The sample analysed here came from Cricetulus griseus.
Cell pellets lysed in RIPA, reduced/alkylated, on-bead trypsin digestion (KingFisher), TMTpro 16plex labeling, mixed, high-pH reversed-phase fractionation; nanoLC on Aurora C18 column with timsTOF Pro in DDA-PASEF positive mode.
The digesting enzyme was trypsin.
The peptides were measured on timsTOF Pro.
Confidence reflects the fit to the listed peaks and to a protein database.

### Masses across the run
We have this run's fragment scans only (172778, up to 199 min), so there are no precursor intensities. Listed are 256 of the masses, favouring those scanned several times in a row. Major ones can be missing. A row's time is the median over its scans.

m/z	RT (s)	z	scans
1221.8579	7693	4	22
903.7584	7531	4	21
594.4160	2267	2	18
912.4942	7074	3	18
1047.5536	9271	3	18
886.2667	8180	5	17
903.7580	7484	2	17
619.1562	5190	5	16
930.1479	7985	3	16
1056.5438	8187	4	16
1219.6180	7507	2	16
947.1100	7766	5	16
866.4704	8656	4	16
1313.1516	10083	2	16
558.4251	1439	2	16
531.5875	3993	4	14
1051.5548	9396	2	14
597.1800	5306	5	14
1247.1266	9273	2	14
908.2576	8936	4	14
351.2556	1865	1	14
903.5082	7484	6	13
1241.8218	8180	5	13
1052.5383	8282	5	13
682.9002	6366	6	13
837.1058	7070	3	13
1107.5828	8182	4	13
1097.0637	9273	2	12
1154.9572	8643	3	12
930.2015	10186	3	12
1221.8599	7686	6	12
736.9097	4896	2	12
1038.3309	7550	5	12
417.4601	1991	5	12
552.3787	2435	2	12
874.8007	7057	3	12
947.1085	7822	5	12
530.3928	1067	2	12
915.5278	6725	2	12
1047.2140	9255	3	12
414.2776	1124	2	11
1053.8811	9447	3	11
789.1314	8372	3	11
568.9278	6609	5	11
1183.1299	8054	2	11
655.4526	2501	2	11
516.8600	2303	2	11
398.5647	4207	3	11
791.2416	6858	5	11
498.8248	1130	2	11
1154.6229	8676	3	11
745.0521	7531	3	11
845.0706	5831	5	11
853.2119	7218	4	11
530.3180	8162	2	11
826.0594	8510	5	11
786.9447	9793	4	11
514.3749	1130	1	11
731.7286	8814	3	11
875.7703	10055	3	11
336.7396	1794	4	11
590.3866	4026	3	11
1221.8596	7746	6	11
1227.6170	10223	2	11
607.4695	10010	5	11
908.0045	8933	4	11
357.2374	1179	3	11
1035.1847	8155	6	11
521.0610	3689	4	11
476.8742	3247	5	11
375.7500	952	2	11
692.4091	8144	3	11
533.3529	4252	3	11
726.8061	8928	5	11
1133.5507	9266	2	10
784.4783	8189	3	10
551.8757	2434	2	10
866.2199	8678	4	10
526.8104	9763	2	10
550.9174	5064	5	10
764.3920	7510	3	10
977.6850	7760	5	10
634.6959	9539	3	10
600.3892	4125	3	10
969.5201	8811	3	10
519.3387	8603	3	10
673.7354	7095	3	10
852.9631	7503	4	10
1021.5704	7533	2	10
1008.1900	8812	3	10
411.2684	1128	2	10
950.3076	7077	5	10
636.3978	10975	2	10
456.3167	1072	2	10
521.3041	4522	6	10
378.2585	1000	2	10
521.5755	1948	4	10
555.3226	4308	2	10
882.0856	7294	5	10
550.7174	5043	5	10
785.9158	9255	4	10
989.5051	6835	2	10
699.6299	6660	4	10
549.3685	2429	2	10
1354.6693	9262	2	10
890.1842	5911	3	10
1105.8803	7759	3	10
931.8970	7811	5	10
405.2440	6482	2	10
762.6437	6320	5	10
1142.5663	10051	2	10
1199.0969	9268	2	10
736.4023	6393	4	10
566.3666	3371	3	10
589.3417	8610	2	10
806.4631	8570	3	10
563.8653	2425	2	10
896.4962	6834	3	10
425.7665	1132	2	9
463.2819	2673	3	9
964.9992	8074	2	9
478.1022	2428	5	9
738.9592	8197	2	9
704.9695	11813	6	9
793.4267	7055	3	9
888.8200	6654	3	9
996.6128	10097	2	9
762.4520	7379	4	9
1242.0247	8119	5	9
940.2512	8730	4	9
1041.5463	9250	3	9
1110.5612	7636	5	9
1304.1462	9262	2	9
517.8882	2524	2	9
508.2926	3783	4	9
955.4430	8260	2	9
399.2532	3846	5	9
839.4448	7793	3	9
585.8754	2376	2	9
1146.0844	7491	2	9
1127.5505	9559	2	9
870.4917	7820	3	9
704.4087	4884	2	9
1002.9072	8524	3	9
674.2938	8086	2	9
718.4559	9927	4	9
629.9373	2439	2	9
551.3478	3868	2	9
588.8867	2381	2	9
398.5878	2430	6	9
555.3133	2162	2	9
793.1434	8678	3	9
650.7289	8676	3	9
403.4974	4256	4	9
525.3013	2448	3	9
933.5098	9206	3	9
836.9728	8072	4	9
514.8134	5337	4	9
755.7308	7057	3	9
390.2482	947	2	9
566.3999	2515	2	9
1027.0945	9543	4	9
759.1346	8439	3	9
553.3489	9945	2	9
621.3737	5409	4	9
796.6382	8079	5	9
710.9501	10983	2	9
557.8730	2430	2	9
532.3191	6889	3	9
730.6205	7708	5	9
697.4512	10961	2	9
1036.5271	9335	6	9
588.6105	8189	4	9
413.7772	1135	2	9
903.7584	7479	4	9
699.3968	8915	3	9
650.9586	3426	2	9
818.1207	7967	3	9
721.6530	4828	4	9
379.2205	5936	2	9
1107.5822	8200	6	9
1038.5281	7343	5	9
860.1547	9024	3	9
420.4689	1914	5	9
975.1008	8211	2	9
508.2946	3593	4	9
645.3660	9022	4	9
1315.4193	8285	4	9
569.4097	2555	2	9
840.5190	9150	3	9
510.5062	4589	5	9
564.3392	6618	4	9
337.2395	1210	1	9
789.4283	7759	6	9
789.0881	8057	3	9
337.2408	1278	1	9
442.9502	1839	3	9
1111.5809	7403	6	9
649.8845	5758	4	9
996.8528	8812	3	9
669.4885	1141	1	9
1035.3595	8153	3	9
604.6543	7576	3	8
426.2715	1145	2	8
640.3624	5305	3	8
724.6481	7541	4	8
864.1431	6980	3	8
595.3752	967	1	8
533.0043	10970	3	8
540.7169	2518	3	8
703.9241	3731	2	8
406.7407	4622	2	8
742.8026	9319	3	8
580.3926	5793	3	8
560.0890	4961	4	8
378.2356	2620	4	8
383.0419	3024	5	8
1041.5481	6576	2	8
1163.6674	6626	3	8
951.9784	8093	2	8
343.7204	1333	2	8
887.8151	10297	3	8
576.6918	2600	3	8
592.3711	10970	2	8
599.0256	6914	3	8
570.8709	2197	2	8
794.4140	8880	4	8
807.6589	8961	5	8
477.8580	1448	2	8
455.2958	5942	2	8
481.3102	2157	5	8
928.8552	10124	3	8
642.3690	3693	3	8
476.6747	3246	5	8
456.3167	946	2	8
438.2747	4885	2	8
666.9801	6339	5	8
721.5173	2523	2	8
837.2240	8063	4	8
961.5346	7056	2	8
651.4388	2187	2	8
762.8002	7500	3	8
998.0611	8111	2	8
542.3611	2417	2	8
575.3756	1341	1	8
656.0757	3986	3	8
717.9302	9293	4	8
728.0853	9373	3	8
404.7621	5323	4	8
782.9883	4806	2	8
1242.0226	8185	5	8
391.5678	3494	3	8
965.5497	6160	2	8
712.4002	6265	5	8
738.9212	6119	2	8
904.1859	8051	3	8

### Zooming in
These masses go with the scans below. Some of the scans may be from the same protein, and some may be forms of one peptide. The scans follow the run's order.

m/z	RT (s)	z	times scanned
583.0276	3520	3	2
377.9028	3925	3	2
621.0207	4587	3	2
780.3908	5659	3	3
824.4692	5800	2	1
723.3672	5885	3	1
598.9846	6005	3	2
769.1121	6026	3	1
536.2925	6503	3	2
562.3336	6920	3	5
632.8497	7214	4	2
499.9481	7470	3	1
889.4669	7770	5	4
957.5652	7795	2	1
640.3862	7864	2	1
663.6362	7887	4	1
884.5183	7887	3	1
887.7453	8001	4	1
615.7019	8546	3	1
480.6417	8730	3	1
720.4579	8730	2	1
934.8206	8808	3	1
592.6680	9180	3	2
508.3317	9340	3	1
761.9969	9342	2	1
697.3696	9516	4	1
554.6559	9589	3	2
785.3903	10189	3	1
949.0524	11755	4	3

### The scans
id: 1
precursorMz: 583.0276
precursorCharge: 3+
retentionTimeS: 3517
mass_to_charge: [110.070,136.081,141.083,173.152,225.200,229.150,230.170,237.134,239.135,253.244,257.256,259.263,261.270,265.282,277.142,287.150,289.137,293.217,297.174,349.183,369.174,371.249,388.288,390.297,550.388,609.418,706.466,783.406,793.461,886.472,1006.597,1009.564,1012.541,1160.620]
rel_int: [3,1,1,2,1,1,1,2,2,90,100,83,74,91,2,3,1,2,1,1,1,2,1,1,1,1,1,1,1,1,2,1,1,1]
What it could be: {"[+304.2071]-SK[+304.2071]GC[+57.0215]GVVK[+304.2071]": 0.45, "something else": 0.55}
Source protein: Heterogeneous nuclear ribonucleoprotein M (Hnrnpm, A0A9J7JJE4), if the peptide is right
Peaks accounted for: 550.388 (y2), 706.466 (y4)

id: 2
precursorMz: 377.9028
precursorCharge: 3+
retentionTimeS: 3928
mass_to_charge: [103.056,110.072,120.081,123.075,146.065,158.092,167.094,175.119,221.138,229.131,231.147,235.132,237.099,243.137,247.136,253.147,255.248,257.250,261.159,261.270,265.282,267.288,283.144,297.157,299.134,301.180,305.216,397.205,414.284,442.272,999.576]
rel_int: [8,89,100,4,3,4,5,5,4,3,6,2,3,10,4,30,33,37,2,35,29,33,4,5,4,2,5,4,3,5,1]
What it could be: {"[+304.2071]-HGVFLVR": 0.80, "something else": 0.20}
Source protein: Adapter molecule crk (I79_014183, G3HTF8), if the peptide is right
Peaks accounted for: 175.119 (y1), 442.272 (b1), 158.092 (y1-NH3), 414.284 (a1), 261.159 (int. FL), 110.072 (Imm-H), 120.081 (Imm-F), 305.216 (intact tag)

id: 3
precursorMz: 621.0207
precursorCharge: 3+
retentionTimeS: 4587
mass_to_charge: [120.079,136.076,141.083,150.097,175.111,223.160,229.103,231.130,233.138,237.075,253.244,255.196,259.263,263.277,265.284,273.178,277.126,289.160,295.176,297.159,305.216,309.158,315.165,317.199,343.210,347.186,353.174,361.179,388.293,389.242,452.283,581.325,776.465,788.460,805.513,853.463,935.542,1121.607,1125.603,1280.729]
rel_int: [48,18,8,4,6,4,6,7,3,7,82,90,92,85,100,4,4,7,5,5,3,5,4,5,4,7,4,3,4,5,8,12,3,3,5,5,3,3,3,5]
What it could be: {"[+304.2071]-FEPYTNPTK[+304.2071]R": 0.90}
Source protein: Heterogeneous nuclear ribonucleoprotein M (Hnrnpm, A0A9J7JJE4)
Peaks accounted for: 805.513 (y4), 1280.729 (y8), 452.283 (b1), 581.325 (b2), 120.079 (Imm-F), 136.076 (Imm-Y), 305.216 (intact tag)

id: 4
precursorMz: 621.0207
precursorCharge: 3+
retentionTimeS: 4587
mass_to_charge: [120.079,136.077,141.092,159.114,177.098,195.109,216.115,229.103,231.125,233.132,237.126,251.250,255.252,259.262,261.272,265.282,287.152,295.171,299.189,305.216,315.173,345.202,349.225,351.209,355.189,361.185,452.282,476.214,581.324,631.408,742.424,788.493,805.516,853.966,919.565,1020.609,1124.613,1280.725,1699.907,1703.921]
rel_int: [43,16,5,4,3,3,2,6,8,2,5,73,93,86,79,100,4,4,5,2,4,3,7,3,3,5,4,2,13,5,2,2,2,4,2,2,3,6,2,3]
The same precursor as scan 3 and at about the same time. The peaks in common include scan 3's b1, b2, y4 and y8.
What it could be: {"[+304.2071]-FEPYTNPTK[+304.2071]R": 0.90}
Source protein: Heterogeneous nuclear ribonucleoprotein M (Hnrnpm, A0A9J7JJE4)
Peaks accounted for: 805.516 (y4), 919.565 (y5), 1020.609 (y6), 1280.725 (y8), 452.282 (b1), 581.324 (b2), 788.493 (y4-NH3), 120.079 (Imm-F), 136.077 (Imm-Y), 305.216 (intact tag)

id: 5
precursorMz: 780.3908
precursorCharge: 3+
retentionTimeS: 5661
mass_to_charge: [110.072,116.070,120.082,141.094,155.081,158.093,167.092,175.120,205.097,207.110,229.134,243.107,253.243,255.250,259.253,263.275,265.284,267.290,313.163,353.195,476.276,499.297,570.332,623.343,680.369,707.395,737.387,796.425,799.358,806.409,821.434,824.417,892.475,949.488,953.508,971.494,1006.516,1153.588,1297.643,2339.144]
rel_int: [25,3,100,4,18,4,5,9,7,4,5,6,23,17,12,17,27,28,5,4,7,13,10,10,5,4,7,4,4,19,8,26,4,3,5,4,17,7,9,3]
What it could be: {"[+304.2071]-GNFGGSFAGSFGGAGGHAPGVAR": 0.99}
Source protein: Heterogeneous nuclear ribonucleoprotein M (Hnrnpm, A0A9J7JJE4)
Peaks accounted for: 175.120 (y1), 499.297 (y5), 570.332 (y6), 707.395 (y7), 821.434 (y9), 892.475 (y10), 949.488 (y11), 1006.516 (y12), 1153.588 (y13), 1297.643 (y15), 476.276 (b2), 623.343 (b3), 680.369 (b4), 737.387 (b5), 824.417 (b6), 971.494 (b7), 158.093 (y1-NH3), 229.134 (y2-NH3), 806.409 (b6-H2O), 796.425 (a6), 2339.144 (parent), 155.081 (int. PG), 205.097 (int. FG), 243.107 (int. GGAG), 110.072 (Imm-H), 120.082 (Imm-F)

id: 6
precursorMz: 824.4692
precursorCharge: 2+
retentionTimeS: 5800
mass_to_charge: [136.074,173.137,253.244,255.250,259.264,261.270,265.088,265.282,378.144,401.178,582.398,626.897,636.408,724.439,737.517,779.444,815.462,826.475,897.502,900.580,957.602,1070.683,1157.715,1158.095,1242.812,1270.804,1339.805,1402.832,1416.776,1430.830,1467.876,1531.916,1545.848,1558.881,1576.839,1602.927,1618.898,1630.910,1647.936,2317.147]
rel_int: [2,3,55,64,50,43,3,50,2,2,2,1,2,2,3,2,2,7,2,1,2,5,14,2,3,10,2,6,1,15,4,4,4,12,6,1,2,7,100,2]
What it could be: {"[+304.2071]-K[+304.2071]YGISLC[+57.0215]QA": 0.90}
Source protein: Annexin (Anxa1, G3I5L3)
Peaks accounted for: 378.144 (y3), 737.517 (b1), 900.580 (b2), 957.602 (b3), 1070.683 (b4), 1157.715 (b5), 1270.804 (b6), 1430.830 (b7), 1558.881 (b8), 626.897 (b6-H2O²⁺), 1242.812 (a6), 1402.832 (a7), 815.462 (parent-H2O²⁺), 1647.936 (parent), 136.074 (Imm-Y)

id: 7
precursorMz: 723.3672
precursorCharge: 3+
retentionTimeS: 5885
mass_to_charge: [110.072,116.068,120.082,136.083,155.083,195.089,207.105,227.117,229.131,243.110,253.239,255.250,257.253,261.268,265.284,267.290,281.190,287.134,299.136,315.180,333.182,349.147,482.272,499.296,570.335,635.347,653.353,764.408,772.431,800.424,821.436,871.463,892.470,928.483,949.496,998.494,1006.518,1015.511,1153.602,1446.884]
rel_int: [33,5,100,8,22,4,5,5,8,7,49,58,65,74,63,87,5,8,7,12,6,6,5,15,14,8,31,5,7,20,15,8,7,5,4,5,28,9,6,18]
Relative to scan 5, the neutral mass is about 171.07 Da lighter. Recurring here: that scan's y5, y6, y9, y10, y11 and y12. Shifted by that mass: scan 5's b6 to 653.353 (b4 here), b7 to 800.424 (b5 here).
What it could be: {"[+304.2071]-FGGSFAGSFGGAGGHAPGVAR": 0.99}
Source protein: Heterogeneous nuclear ribonucleoprotein M (Hnrnpm, A0A9J7JJE4)
Peaks accounted for: 499.296 (y5), 570.335 (y6), 764.408 (y8), 821.436 (y9), 892.470 (y10), 949.496 (y11), 1006.518 (y12), 653.353 (b4), 800.424 (b5), 871.463 (b6), 928.483 (b7), 1015.511 (b8), 229.131 (y2-NH3), 482.272 (y5-NH3), 635.347 (b4-H2O), 772.431 (a5), 243.110 (int. GGAG), 349.147 (int. GGSF), 110.072 (Imm-H), 120.082 (Imm-F)

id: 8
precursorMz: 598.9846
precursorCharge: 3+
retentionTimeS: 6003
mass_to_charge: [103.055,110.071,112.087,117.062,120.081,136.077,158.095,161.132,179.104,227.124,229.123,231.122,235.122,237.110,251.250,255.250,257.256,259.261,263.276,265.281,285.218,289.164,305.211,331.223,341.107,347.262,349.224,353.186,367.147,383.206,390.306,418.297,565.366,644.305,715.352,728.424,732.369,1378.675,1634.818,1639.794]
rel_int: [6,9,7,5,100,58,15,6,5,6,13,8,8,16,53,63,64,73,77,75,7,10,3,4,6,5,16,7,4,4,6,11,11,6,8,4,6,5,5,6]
What it could be: {"[+304.2071]-LFYSTFATNDRR": 0.90}
Source protein: Enoyl-CoA hydratase, mitochondrial (Echs1, A0A9J7FPH4)
Peaks accounted for: 331.223 (y2), 732.369 (y6), 418.297 (b1), 565.366 (b2), 728.424 (b3), 158.095 (y1-NH3), 644.305 (y5-NH3), 715.352 (y6-NH3), 390.306 (a1), 112.087 (Imm-R-NH3), 120.081 (Imm-F), 136.077 (Imm-Y), 305.211 (intact tag)

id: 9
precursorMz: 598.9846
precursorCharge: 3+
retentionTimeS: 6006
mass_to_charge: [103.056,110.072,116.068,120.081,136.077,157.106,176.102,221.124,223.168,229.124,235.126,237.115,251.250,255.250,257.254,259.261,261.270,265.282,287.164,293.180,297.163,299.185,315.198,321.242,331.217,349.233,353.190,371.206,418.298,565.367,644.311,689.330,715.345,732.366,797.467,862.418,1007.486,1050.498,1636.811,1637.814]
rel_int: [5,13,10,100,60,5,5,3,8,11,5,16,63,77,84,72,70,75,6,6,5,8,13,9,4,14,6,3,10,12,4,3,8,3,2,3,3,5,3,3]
Same precursor as scan 8 and at about the same time. The peaks in common include scan 8's b1, b2, y2 and y6.
What it could be: {"[+304.2071]-LFYSTFATNDRR": 0.90}
Source protein: Enoyl-CoA hydratase, mitochondrial (Echs1, A0A9J7FPH4)
Peaks accounted for: 331.217 (y2), 732.366 (y6), 689.330 (y11²⁺), 418.298 (b1), 565.367 (b2), 644.311 (y5-NH3), 715.345 (y6-NH3), 862.418 (y7-NH3), 1050.498 (y9-NH3), 120.081 (Imm-F), 136.077 (Imm-Y)

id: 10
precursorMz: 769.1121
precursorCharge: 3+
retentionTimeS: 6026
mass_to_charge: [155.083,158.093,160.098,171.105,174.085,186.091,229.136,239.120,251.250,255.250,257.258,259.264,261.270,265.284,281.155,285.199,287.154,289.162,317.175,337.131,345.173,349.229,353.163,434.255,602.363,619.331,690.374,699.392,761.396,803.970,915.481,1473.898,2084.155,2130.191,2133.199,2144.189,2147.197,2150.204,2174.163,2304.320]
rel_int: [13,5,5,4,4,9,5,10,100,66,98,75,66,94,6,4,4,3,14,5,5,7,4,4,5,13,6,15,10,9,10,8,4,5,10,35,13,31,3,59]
What it could be: {"[+304.2071]-EANAAATVAAK[+304.2071]PGLWAR": 0.85, "something else": 0.15}
Source protein: Mitochondrial import inner membrane translocase subunit Tim29 isoform X2 (Timm29, A0A9J7FSX0)
Peaks accounted for: 699.392 (y6), 1473.898 (y11), 434.255 (b1), 619.331 (b3), 690.374 (b4), 803.970 (b11²⁺), 158.093 (y1-NH3), 915.481 (b7-H2O)

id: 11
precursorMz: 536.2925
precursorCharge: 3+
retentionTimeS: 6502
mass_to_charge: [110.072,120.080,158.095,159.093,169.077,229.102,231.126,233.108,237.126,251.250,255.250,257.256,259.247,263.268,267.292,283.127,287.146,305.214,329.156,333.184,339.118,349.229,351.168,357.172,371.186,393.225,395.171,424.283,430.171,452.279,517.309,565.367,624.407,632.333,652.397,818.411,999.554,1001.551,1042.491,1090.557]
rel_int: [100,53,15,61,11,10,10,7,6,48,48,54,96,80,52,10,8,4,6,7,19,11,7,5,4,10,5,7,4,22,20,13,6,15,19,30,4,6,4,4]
What it could be: {"[+304.2071]-FLSHWDQITR": 0.99}
Source protein: Enoyl-CoA hydratase, mitochondrial (Echs1, A0A9J7FPH4)
Peaks accounted for: 517.309 (y4), 632.333 (y5), 818.411 (y6), 1042.491 (y8), 452.279 (b1), 565.367 (b2), 652.397 (b3), 1090.557 (b6), 158.095 (y1-NH3), 424.283 (a1), 624.407 (a3), 357.172 (int. DQI), 430.171 (int. WDQ), 110.072 (Imm-H), 120.080 (Imm-F), 159.093 (Imm-W), 305.214 (intact tag)

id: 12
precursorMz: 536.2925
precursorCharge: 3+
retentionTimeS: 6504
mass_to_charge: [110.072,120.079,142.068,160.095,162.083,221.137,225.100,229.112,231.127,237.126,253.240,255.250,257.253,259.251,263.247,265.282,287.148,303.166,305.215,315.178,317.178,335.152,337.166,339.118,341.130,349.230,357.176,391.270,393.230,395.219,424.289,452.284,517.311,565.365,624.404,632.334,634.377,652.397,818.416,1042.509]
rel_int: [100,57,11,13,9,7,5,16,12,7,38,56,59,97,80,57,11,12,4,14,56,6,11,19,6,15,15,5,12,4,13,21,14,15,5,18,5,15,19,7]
The same precursor as scan 11 and at about the same time. Shared peaks include scan 11's b1, b2, b3, y4, y5, y6 and y8.
What it could be: {"[+304.2071]-FLSHWDQITR": 0.99}
Source protein: Enoyl-CoA hydratase, mitochondrial (Echs1, A0A9J7FPH4)
Peaks accounted for: 517.311 (y4), 632.334 (y5), 818.416 (y6), 1042.509 (y8), 452.284 (b1), 565.365 (b2), 652.397 (b3), 634.377 (b3-H2O), 424.289 (a1), 624.404 (a3), 357.176 (int. DQI), 110.072 (Imm-H), 120.079 (Imm-F), 305.215 (intact tag)

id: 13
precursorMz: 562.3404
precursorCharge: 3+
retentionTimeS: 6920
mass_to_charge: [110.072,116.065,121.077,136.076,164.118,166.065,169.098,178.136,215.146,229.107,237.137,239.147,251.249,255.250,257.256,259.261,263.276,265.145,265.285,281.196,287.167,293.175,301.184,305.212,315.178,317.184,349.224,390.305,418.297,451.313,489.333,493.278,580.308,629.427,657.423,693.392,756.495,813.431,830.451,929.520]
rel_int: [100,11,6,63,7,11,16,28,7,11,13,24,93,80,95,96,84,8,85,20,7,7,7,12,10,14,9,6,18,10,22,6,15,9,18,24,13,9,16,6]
What it could be: {"[+304.2071]-IAPAVVHIELYR": 0.99}
Source protein: Serine protease HTRA1 (Htra1, A0A8C2MY60)
Peaks accounted for: 580.308 (y4), 693.392 (y5), 830.451 (y6), 929.520 (y7), 418.297 (b1), 489.333 (b2), 657.423 (b4), 756.495 (b5), 813.431 (y6-NH3), 390.305 (a1), 629.427 (a4), 493.278 (int. HIEL), 110.072 (Imm-H), 136.076 (Imm-Y), 305.212 (intact tag)

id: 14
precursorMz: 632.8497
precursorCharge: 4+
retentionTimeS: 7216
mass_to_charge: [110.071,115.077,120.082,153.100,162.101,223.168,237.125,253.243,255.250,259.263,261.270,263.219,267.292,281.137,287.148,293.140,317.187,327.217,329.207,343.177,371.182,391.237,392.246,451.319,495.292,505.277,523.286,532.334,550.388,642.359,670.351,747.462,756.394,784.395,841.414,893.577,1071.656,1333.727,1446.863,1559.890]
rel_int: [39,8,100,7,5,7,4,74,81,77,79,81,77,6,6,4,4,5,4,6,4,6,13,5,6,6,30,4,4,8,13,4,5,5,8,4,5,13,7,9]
What it could be: {"[+304.2071]-SMFNGQLLFDRPMHVK[+304.2071]": 0.99}
Source protein: Heterogeneous nuclear ribonucleoprotein M (Hnrnpm, A0A9J7JJE4)
Peaks accounted for: 451.319 (y1), 550.388 (y2), 1071.656 (y6), 1333.727 (y8), 1559.890 (y10), 392.246 (b1), 523.286 (b2), 670.351 (b3), 784.395 (b4), 841.414 (b5), 505.277 (b2-H2O), 495.292 (a2), 642.359 (a3), 110.071 (Imm-H), 120.082 (Imm-F)

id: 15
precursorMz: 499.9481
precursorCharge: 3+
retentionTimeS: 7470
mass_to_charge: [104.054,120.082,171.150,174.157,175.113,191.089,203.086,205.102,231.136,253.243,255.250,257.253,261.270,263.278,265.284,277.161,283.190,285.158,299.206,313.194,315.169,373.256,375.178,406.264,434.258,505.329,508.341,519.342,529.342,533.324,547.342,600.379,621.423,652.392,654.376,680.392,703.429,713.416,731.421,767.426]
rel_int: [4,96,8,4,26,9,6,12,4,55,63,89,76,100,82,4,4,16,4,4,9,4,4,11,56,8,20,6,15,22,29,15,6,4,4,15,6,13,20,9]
What it could be: {"[+304.2071]-EVFSMAGVVVR": 0.99}
Source protein: Heterogeneous nuclear ribonucleoprotein M (Hnrnpm, A0A9J7JJE4)
Peaks accounted for: 373.256 (y3), 529.342 (y5), 600.379 (y6), 731.421 (y7), 434.258 (b1), 533.324 (b2), 680.392 (b3), 767.426 (b4), 406.264 (a1), 505.329 (a2), 652.392 (a3), 104.054 (Imm-M), 120.082 (Imm-F)

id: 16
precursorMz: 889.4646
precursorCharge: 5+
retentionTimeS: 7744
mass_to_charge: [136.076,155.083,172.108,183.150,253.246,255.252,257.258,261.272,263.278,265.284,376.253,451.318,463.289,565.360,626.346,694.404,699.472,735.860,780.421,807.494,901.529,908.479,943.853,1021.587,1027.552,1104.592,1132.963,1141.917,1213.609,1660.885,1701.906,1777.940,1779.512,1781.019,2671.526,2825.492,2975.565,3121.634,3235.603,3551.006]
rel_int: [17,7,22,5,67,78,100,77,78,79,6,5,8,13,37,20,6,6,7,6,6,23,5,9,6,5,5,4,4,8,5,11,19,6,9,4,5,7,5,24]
What it could be: {"[+304.2071]-SDAK[+304.2071]VMDGYENIIVHTC[+57.0215]NYDTWITSIIENK[+304.2071] via the M+1 peak": 0.55, "something else": 0.45}
Source protein: phosphoglucomutase (alpha-D-glucose-1,6-bisphosphate-dependent) (I79_003195, G3GZD2), if the peptide is right
Peaks accounted for: 451.318 (y1), 565.360 (y2), 694.404 (y3), 807.494 (y4), 136.076 (Imm-Y)

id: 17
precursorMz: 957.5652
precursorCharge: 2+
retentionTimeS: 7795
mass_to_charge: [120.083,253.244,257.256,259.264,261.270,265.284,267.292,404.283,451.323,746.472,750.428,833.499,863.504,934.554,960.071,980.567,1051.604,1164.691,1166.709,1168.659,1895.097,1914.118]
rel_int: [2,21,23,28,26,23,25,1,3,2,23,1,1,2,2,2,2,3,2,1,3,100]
What it could be: {"[+304.2071]-VTAGISFAIPSDK[+304.2071]": 0.90}
Source protein: Serine protease HTRA1 (Htra1, A0A8C2MY60)
Peaks accounted for: 451.323 (y1), 750.428 (y4), 863.504 (y5), 934.554 (y6), 1168.659 (y8), 404.283 (b1), 746.472 (b5), 833.499 (b6), 980.567 (b7), 1051.604 (b8), 1164.691 (b9), 1914.118 (parent), 120.083 (Imm-F)

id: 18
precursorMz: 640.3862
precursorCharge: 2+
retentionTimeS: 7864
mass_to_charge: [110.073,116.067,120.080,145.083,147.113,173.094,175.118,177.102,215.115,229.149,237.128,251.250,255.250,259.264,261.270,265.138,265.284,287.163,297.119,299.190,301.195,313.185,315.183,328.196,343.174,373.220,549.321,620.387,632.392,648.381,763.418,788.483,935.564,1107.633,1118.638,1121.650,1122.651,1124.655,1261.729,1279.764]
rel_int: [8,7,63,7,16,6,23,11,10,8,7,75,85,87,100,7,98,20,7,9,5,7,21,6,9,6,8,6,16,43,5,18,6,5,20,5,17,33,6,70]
What it could be: {"[+304.2071]-VLDVGFLGR": 0.99}
Source protein: Mitochondrial import inner membrane translocase subunit Tim29 isoform X2 (Timm29, A0A9J7FSX0)
Peaks accounted for: 175.118 (y1), 549.321 (y5), 648.381 (y6), 763.418 (y7), 632.392 (b3), 788.483 (b5), 935.564 (b6), 215.115 (y2-NH3), 328.196 (y3-NH3), 1279.764 (parent), 120.080 (Imm-F)

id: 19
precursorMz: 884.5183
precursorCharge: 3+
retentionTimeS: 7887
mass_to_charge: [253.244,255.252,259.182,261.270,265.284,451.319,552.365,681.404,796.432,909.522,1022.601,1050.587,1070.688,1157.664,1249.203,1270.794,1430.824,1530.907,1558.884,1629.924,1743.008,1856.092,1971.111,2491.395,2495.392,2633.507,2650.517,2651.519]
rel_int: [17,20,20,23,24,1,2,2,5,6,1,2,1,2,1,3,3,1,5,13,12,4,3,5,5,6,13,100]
Relative to scan 6, this peptide measures about 1003.61 Da heavier. Shared peaks include that scan's b4, b6, b7 and b8.
What it could be: {"[+304.2071]-K[+304.2071]YGISLC[+57.0215]QAILDETK[+304.2071]": 0.99}
Source protein: Annexin (Anxa1, G3I5L3)
Peaks accounted for: 451.319 (y1), 552.365 (y2), 681.404 (y3), 796.432 (y4), 909.522 (y5), 1022.601 (y6), 1070.688 (b4), 1270.794 (b6), 1430.824 (b7), 1558.884 (b8), 1629.924 (b9), 1743.008 (b10), 1856.092 (b11), 1971.111 (b12), 1050.587 (b13²⁺), 2651.519 (parent)

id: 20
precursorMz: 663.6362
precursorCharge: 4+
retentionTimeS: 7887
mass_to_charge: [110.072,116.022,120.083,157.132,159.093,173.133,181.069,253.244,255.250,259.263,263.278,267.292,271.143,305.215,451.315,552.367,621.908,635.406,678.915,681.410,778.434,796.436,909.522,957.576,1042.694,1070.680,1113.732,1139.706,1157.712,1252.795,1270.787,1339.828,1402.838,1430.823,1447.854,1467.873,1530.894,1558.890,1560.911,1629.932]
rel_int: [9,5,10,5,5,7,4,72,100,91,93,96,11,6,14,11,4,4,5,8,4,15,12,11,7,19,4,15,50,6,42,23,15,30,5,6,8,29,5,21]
The same neutral mass as scan 19, at another charge and at about the same time. Shared peaks include scan 19's b7, b8, b9, y1, y2, y3, y4 and y5.
What it could be: {"[+304.2071]-K[+304.2071]YGISLC[+57.0215]QAILDETK[+304.2071]": 0.99}
Source protein: Annexin (Anxa1, G3I5L3)
Peaks accounted for: 451.315 (y1), 552.367 (y2), 681.410 (y3), 796.436 (y4), 909.522 (y5), 1070.680 (b4), 1157.712 (b5), 1270.787 (b6), 1430.823 (b7), 1558.890 (b8), 1629.932 (b9), 778.434 (y4-H2O), 1139.706 (b5-H2O), 1252.795 (b6-H2O), 1042.694 (a4), 1402.838 (a7), 1530.894 (a8), 305.215 (intact tag)

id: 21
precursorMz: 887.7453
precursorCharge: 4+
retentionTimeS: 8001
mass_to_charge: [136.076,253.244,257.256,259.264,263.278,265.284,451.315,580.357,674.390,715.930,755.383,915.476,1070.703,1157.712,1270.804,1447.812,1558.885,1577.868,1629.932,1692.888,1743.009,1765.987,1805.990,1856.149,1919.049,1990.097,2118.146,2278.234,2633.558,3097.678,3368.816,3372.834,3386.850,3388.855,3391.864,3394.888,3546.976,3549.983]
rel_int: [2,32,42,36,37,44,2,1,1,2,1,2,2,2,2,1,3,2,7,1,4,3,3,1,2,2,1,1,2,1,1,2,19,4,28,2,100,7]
Compared with scan 19, the neutral mass is about 896.42 Da heavier. The peaks in common include scan 19's b4, b6, b8, b9, b10 and y1. Moved by the same mass: scan 19's y6 to 1919.049 (y11 here).
What it could be: {"[+304.2071]-K[+304.2071]YGISLC[+57.0215]QAILDETK[+304.2071]GDYEK[+304.2071]": 0.90}
Source protein: Annexin (Anxa1, G3I5L3)
Peaks accounted for: 451.315 (y1), 580.357 (y2), 915.476 (y5), 674.390 (y6²⁺), 1577.868 (y8), 1692.888 (y9), 1805.990 (y10), 1919.049 (y11), 1990.097 (y12), 2118.146 (y13), 1070.703 (b4), 1157.712 (b5), 1270.804 (b6), 715.930 (b7²⁺), 1558.885 (b8), 1629.932 (b9), 1743.009 (b10), 2633.558 (b15), 3097.678 (b19), 136.076 (Imm-Y)

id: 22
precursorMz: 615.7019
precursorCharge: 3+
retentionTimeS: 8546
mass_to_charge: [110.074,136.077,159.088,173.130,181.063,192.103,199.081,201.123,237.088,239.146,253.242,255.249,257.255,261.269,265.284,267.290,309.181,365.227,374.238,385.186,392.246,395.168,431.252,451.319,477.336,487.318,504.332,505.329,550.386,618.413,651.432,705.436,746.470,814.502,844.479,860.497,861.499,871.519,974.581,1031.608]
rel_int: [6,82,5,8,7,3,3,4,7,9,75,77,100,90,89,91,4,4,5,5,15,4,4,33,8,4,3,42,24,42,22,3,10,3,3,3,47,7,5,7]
What it could be: {"[+304.2071]-SLLQDLGYTVK[+304.2071]": 0.99}
Source protein: Caspase-1 (I79_017574, G3I2E4)
Peaks accounted for: 451.319 (y1), 550.386 (y2), 651.432 (y3), 814.502 (y4), 871.519 (y5), 392.246 (b1), 505.329 (b2), 618.413 (b3), 746.470 (b4), 861.499 (b5), 974.581 (b6), 1031.608 (b7), 487.318 (b2-H2O), 844.479 (b5-NH3), 477.336 (a2), 136.077 (Imm-Y)

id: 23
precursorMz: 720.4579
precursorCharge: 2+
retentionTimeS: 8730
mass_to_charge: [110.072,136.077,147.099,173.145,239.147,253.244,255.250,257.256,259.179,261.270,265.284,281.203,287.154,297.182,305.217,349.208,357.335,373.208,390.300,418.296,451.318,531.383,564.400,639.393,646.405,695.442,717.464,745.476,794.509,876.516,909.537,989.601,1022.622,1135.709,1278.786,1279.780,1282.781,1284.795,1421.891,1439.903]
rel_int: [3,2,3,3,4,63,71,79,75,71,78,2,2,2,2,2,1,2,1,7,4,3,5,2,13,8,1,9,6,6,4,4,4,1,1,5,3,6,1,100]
What it could be: {"[+304.2071]-ILDVMLK[+304.2071]": 0.90}
Source protein: Sterol regulatory element-binding protein 2 (I79_021093, G3IBR7)
Peaks accounted for: 451.318 (y1), 564.400 (y2), 695.442 (y3), 794.509 (y4), 909.537 (y5), 1022.622 (y6), 418.296 (b1), 531.383 (b2), 646.405 (b3), 745.476 (b4), 876.516 (b5), 989.601 (b6), 390.300 (a1), 1439.903 (parent)

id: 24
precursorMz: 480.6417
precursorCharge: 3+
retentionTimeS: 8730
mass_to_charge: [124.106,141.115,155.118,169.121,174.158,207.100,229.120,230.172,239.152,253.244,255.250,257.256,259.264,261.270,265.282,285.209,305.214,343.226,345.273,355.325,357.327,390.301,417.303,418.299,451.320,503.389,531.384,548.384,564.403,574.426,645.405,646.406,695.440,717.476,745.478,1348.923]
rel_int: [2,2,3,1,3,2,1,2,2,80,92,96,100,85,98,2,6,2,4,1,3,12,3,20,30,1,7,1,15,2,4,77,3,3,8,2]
Same neutral mass as scan 23, in a different charge state and at about the same time. Recurring here: that scan's b1, b2, b3, b4, y1, y2 and y3.
What it could be: {"[+304.2071]-ILDVMLK[+304.2071]": 0.99}
Source protein: Sterol regulatory element-binding protein 2 (I79_021093, G3IBR7)
Peaks accounted for: 451.320 (y1), 564.403 (y2), 695.440 (y3), 418.299 (b1), 531.384 (b2), 646.406 (b3), 745.478 (b4), 390.301 (a1), 503.389 (a2), 305.214 (intact tag)

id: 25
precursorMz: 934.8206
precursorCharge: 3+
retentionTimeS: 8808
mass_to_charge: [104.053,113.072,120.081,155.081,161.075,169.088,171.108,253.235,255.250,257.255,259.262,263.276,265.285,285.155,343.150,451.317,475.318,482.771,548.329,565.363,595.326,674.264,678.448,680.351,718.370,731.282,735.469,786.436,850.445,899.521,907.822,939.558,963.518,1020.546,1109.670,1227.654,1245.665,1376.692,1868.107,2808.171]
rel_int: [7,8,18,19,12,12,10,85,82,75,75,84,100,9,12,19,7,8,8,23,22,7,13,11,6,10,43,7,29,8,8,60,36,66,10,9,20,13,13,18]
What it could be: {"[+304.2071]-GIGM[+15.9949]GNLGPAGMGMEGIGFGINK[+304.2071]": 0.99}
Source protein: Heterogeneous nuclear ribonucleoprotein M (Hnrnpm, A0A9J7JJE4)
Peaks accounted for: 451.317 (y1), 565.363 (y2), 678.448 (y3), 735.469 (y4), 939.558 (y6), 1109.670 (y8), 475.318 (b2), 850.445 (b6), 963.518 (b7), 1020.546 (b8), 1245.665 (b11), 1376.692 (b12), 548.329 (y2-NH3), 899.521 (b7-CH4SO), 1227.654 (b11-H2O), 285.155 (int. GNL), 104.053 (Imm-M), 120.081 (Imm-F)

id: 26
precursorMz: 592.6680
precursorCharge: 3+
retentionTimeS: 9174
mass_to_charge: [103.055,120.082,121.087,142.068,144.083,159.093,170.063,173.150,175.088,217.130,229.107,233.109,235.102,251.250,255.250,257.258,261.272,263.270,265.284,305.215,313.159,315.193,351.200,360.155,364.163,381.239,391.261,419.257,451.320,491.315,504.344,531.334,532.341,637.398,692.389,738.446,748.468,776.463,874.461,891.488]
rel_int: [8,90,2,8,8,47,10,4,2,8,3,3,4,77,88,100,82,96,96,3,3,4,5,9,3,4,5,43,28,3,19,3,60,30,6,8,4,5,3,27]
What it could be: {"[+304.2071]-NLPFDFTWK[+304.2071]": 0.99}
Source protein: Heterogeneous nuclear ribonucleoprotein M (Hnrnpm, A0A9J7JJE4)
Peaks accounted for: 451.320 (y1), 637.398 (y2), 738.446 (y3), 419.257 (b1), 532.341 (b2), 776.463 (b4), 891.488 (b5), 874.461 (b5-NH3), 391.261 (a1), 504.344 (a2), 748.468 (a4), 360.155 (int. PFD), 120.082 (Imm-F), 159.093 (Imm-W), 305.215 (intact tag), 121.087 (Imm-F+i)

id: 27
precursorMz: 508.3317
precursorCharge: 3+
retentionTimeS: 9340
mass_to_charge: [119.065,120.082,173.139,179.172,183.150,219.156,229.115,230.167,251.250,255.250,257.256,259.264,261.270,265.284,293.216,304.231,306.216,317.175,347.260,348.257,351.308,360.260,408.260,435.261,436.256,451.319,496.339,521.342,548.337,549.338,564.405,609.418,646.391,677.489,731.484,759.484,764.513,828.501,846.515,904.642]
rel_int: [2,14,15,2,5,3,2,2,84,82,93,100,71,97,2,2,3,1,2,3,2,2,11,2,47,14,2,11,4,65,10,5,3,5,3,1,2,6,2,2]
What it could be: {"[+304.2071]-MLPLSLLK[+304.2071]": 0.99}
Source protein: U6 snRNA-associated Sm-like protein LSm4 (Lsm4, A0A9J7KB42)
Peaks accounted for: 451.319 (y1), 564.405 (y2), 677.489 (y3), 764.513 (y4), 436.256 (b1), 549.338 (b2), 646.391 (b3), 759.484 (b4), 846.515 (b5), 828.501 (b5-H2O), 408.260 (a1), 521.342 (a2), 731.484 (a4)

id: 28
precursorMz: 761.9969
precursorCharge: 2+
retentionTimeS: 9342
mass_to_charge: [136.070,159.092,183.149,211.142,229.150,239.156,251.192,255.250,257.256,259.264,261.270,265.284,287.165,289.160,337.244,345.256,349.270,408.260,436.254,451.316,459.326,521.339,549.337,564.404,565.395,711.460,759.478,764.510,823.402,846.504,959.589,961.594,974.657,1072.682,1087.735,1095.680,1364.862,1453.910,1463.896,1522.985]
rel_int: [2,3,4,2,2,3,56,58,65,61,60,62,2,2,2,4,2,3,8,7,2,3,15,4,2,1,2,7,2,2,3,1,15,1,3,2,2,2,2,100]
Same neutral mass as scan 27, in a different charge state and at about the same time. The peaks in common include scan 27's b1, b2, b4, b5, y1, y2 and y4.
What it could be: {"[+304.2071]-MLPLSLLK[+304.2071]": 0.90}
Source protein: U6 snRNA-associated Sm-like protein LSm4 (Lsm4, A0A9J7KB42)
Peaks accounted for: 451.316 (y1), 564.404 (y2), 764.510 (y4), 974.657 (y6), 1087.735 (y7), 436.254 (b1), 549.337 (b2), 759.478 (b4), 846.504 (b5), 959.589 (b6), 1072.682 (b7), 408.260 (a1), 521.339 (a2), 1522.985 (parent)

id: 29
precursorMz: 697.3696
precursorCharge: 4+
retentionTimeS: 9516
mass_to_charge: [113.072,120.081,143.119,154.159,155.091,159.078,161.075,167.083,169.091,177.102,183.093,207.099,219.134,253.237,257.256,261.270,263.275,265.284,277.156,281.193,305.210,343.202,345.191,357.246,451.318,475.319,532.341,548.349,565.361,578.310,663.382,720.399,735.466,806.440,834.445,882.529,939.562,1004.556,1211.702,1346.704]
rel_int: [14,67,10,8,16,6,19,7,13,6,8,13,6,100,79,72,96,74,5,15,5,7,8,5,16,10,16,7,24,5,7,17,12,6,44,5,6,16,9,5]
Relative to scan 25, this peptide measures about 15.99 Da lighter. The peaks in common include that scan's b2, y1, y2, y4 and y6. Shifted by that mass: that scan's b6 to 834.445, b8 to 1004.556.
What it could be: {"[+304.2071]-GIGMGNLGPAGMGMEGIGFGINK[+304.2071]": 0.99}
Source protein: Heterogeneous nuclear ribonucleoprotein M (Hnrnpm, A0A9J7JJE4)
Peaks accounted for: 451.318 (y1), 565.361 (y2), 735.466 (y4), 882.529 (y5), 939.562 (y6), 475.319 (b2), 532.341 (b3), 663.382 (b4), 720.399 (b5), 834.445 (b6), 1004.556 (b8), 120.081 (Imm-F)

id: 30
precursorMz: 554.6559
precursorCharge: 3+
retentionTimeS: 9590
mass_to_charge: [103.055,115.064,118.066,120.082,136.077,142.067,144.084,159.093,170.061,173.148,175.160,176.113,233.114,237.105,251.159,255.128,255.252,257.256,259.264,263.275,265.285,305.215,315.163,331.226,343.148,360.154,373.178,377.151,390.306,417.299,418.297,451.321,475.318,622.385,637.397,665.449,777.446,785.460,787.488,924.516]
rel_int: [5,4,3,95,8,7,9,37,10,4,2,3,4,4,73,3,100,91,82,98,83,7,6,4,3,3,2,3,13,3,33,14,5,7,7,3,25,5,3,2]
Against scan 26, this peptide measures about 114.04 Da lighter. The peaks in common include that scan's y1 and y2. Moved by the same mass: that scan's b2 to 418.297 (b1 here), b5 to 777.446 (b4 here).
What it could be: {"[+304.2071]-LPFDFTWK[+304.2071]": 0.80, "something else": 0.20}
Source protein: Heterogeneous nuclear ribonucleoprotein M (Hnrnpm, A0A9J7JJE4), if the peptide is right
Peaks accounted for: 451.321 (y1), 637.397 (y2), 418.297 (b1), 777.446 (b4), 924.516 (b5), 390.306 (a1), 360.154 (int. PFD), 120.082 (Imm-F), 159.093 (Imm-W), 305.215 (intact tag)

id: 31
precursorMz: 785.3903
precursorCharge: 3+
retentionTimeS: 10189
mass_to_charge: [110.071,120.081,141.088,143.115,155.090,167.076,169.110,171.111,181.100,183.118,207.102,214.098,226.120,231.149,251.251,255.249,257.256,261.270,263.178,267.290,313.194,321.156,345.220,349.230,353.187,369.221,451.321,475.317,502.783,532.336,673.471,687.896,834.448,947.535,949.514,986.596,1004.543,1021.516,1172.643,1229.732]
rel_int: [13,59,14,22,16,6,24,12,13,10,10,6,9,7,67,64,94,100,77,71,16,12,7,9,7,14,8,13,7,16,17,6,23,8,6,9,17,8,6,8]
Relative to scan 29, this peptide measures about 432.30 Da lighter. Recurring here: scan 29's b2, b3, b6 and b8.
What it could be: {"[+304.2071]-GIGMGNLGPAGMGMEGIGFGIN": 0.80, "something else": 0.20}
Source protein: Heterogeneous nuclear ribonucleoprotein M (Hnrnpm, A0A9J7JJE4), if the peptide is right
Peaks accounted for: 475.317 (b2), 532.336 (b3), 834.448 (b6), 947.535 (b7), 1004.543 (b8), 1172.643 (b10), 120.081 (Imm-F)

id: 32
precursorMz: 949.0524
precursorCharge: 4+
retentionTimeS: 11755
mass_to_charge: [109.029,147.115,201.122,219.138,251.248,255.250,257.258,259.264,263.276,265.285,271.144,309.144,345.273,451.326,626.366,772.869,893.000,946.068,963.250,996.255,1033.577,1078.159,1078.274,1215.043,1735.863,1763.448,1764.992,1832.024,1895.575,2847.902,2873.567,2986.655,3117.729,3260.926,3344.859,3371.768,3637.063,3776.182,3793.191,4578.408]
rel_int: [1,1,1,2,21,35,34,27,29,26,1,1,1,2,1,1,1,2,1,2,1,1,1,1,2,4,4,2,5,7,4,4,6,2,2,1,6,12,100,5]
What it could be: unidentified

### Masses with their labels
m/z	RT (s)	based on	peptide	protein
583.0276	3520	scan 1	[+304.2071]-SK[+304.2071]GC[+57.0215]GVVK[+304.2071] (only a guess)	Hnrnpm, if the peptide is right
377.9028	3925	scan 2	[+304.2071]-HGVFLVR (uncertain)	Adapter molecule crk (G3HTF8), if the peptide is right
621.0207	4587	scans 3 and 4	[+304.2071]-FEPYTNPTK[+304.2071]R	Hnrnpm
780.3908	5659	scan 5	[+304.2071]-GNFGGSFAGSFGGAGGHAPGVAR	Hnrnpm
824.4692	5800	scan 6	[+304.2071]-K[+304.2071]YGISLC[+57.0215]QA	Anxa1
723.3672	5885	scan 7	[+304.2071]-FGGSFAGSFGGAGGHAPGVAR	Hnrnpm
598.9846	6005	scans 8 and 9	[+304.2071]-LFYSTFATNDRR	Echs1
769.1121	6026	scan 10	[+304.2071]-EANAAATVAAK[+304.2071]PGLWAR	Timm29
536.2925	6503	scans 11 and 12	[+304.2071]-FLSHWDQITR	Echs1
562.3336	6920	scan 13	[+304.2071]-IAPAVVHIELYR	Htra1
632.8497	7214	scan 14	[+304.2071]-SMFNGQLLFDRPMHVK[+304.2071]	Hnrnpm
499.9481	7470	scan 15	[+304.2071]-EVFSMAGVVVR	Hnrnpm
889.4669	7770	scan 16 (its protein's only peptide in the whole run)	[+304.2071]-SDAK[+304.2071]VMDGYENIIVHTC[+57.0215]NYDTWITSIIENK[+304.2071] via the M+1 peak (uncertain)	phosphoglucomutase (alpha-D-glucose-1,6-bisphosphate-dependent) (G3GZD2), if the peptide is right (rests on one peptide)
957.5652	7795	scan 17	[+304.2071]-VTAGISFAIPSDK[+304.2071]	Htra1
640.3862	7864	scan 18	[+304.2071]-VLDVGFLGR	Timm29
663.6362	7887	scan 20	[+304.2071]-K[+304.2071]YGISLC[+57.0215]QAILDETK[+304.2071]	Anxa1
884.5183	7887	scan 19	[+304.2071]-K[+304.2071]YGISLC[+57.0215]QAILDETK[+304.2071]	Anxa1
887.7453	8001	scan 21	[+304.2071]-K[+304.2071]YGISLC[+57.0215]QAILDETK[+304.2071]GDYEK[+304.2071]	Anxa1
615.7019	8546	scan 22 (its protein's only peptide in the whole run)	[+304.2071]-SLLQDLGYTVK[+304.2071]	Caspase-1 (G3I2E4) (rests on one peptide)
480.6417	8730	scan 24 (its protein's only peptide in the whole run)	[+304.2071]-ILDVMLK[+304.2071]	Sterol regulatory element-binding protein 2 (G3IBR7) (rests on one peptide)
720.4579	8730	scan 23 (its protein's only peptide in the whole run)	[+304.2071]-ILDVMLK[+304.2071]	Sterol regulatory element-binding protein 2 (G3IBR7) (rests on one peptide)
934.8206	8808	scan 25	[+304.2071]-GIGM[+15.9949]GNLGPAGMGMEGIGFGINK[+304.2071]	Hnrnpm
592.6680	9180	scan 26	[+304.2071]-NLPFDFTWK[+304.2071]	Hnrnpm
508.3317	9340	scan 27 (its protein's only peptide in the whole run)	[+304.2071]-MLPLSLLK[+304.2071]	Lsm4 (rests on one peptide)
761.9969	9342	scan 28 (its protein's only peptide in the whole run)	[+304.2071]-MLPLSLLK[+304.2071]	Lsm4 (rests on one peptide)
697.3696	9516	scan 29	[+304.2071]-GIGMGNLGPAGMGMEGIGFGINK[+304.2071]	Hnrnpm
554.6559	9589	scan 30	[+304.2071]-LPFDFTWK[+304.2071] (uncertain)	Hnrnpm, if the peptide is right
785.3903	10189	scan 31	[+304.2071]-GIGMGNLGPAGMGMEGIGFGIN (uncertain)	Hnrnpm, if the peptide is right
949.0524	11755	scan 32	unlabelled	-

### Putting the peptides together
- Scans 3, 4, 5, 7, 14, 15, 25, 26 and 29: 7 peptides of Heterogeneous nuclear ribonucleoprotein M (Hnrnpm, A0A9J7JJE4). These scans cover residues 61-70, 222-232, 262-277, 323-345, 628-650 and 659-667 of its 730 residues. Scans 1, 30 and 31 may belong here too.
- Scans 6, 19, 20 and 21: 3 peptides of Annexin (Anxa1, G3I5L3). These scans cover residues 318-337 of its 346 residues.
- Scans 8, 9, 11 and 12: 2 peptides of Enoyl-CoA hydratase, mitochondrial (Echs1, A0A9J7FPH4). These scans cover residues 116-125 and 262-273 of its 290 residues.
- Scans 10 and 18: 2 peptides of Mitochondrial import inner membrane translocase subunit Tim29 isoform X2 (Timm29, A0A9J7FSX0). These scans cover residues 32-48 and 181-189 of its 278 residues.
- Scans 13 and 17: 2 peptides of Serine protease HTRA1 (Htra1, A0A8C2MY60). These scans cover residues 179-190 and 347-359 of its 480 residues.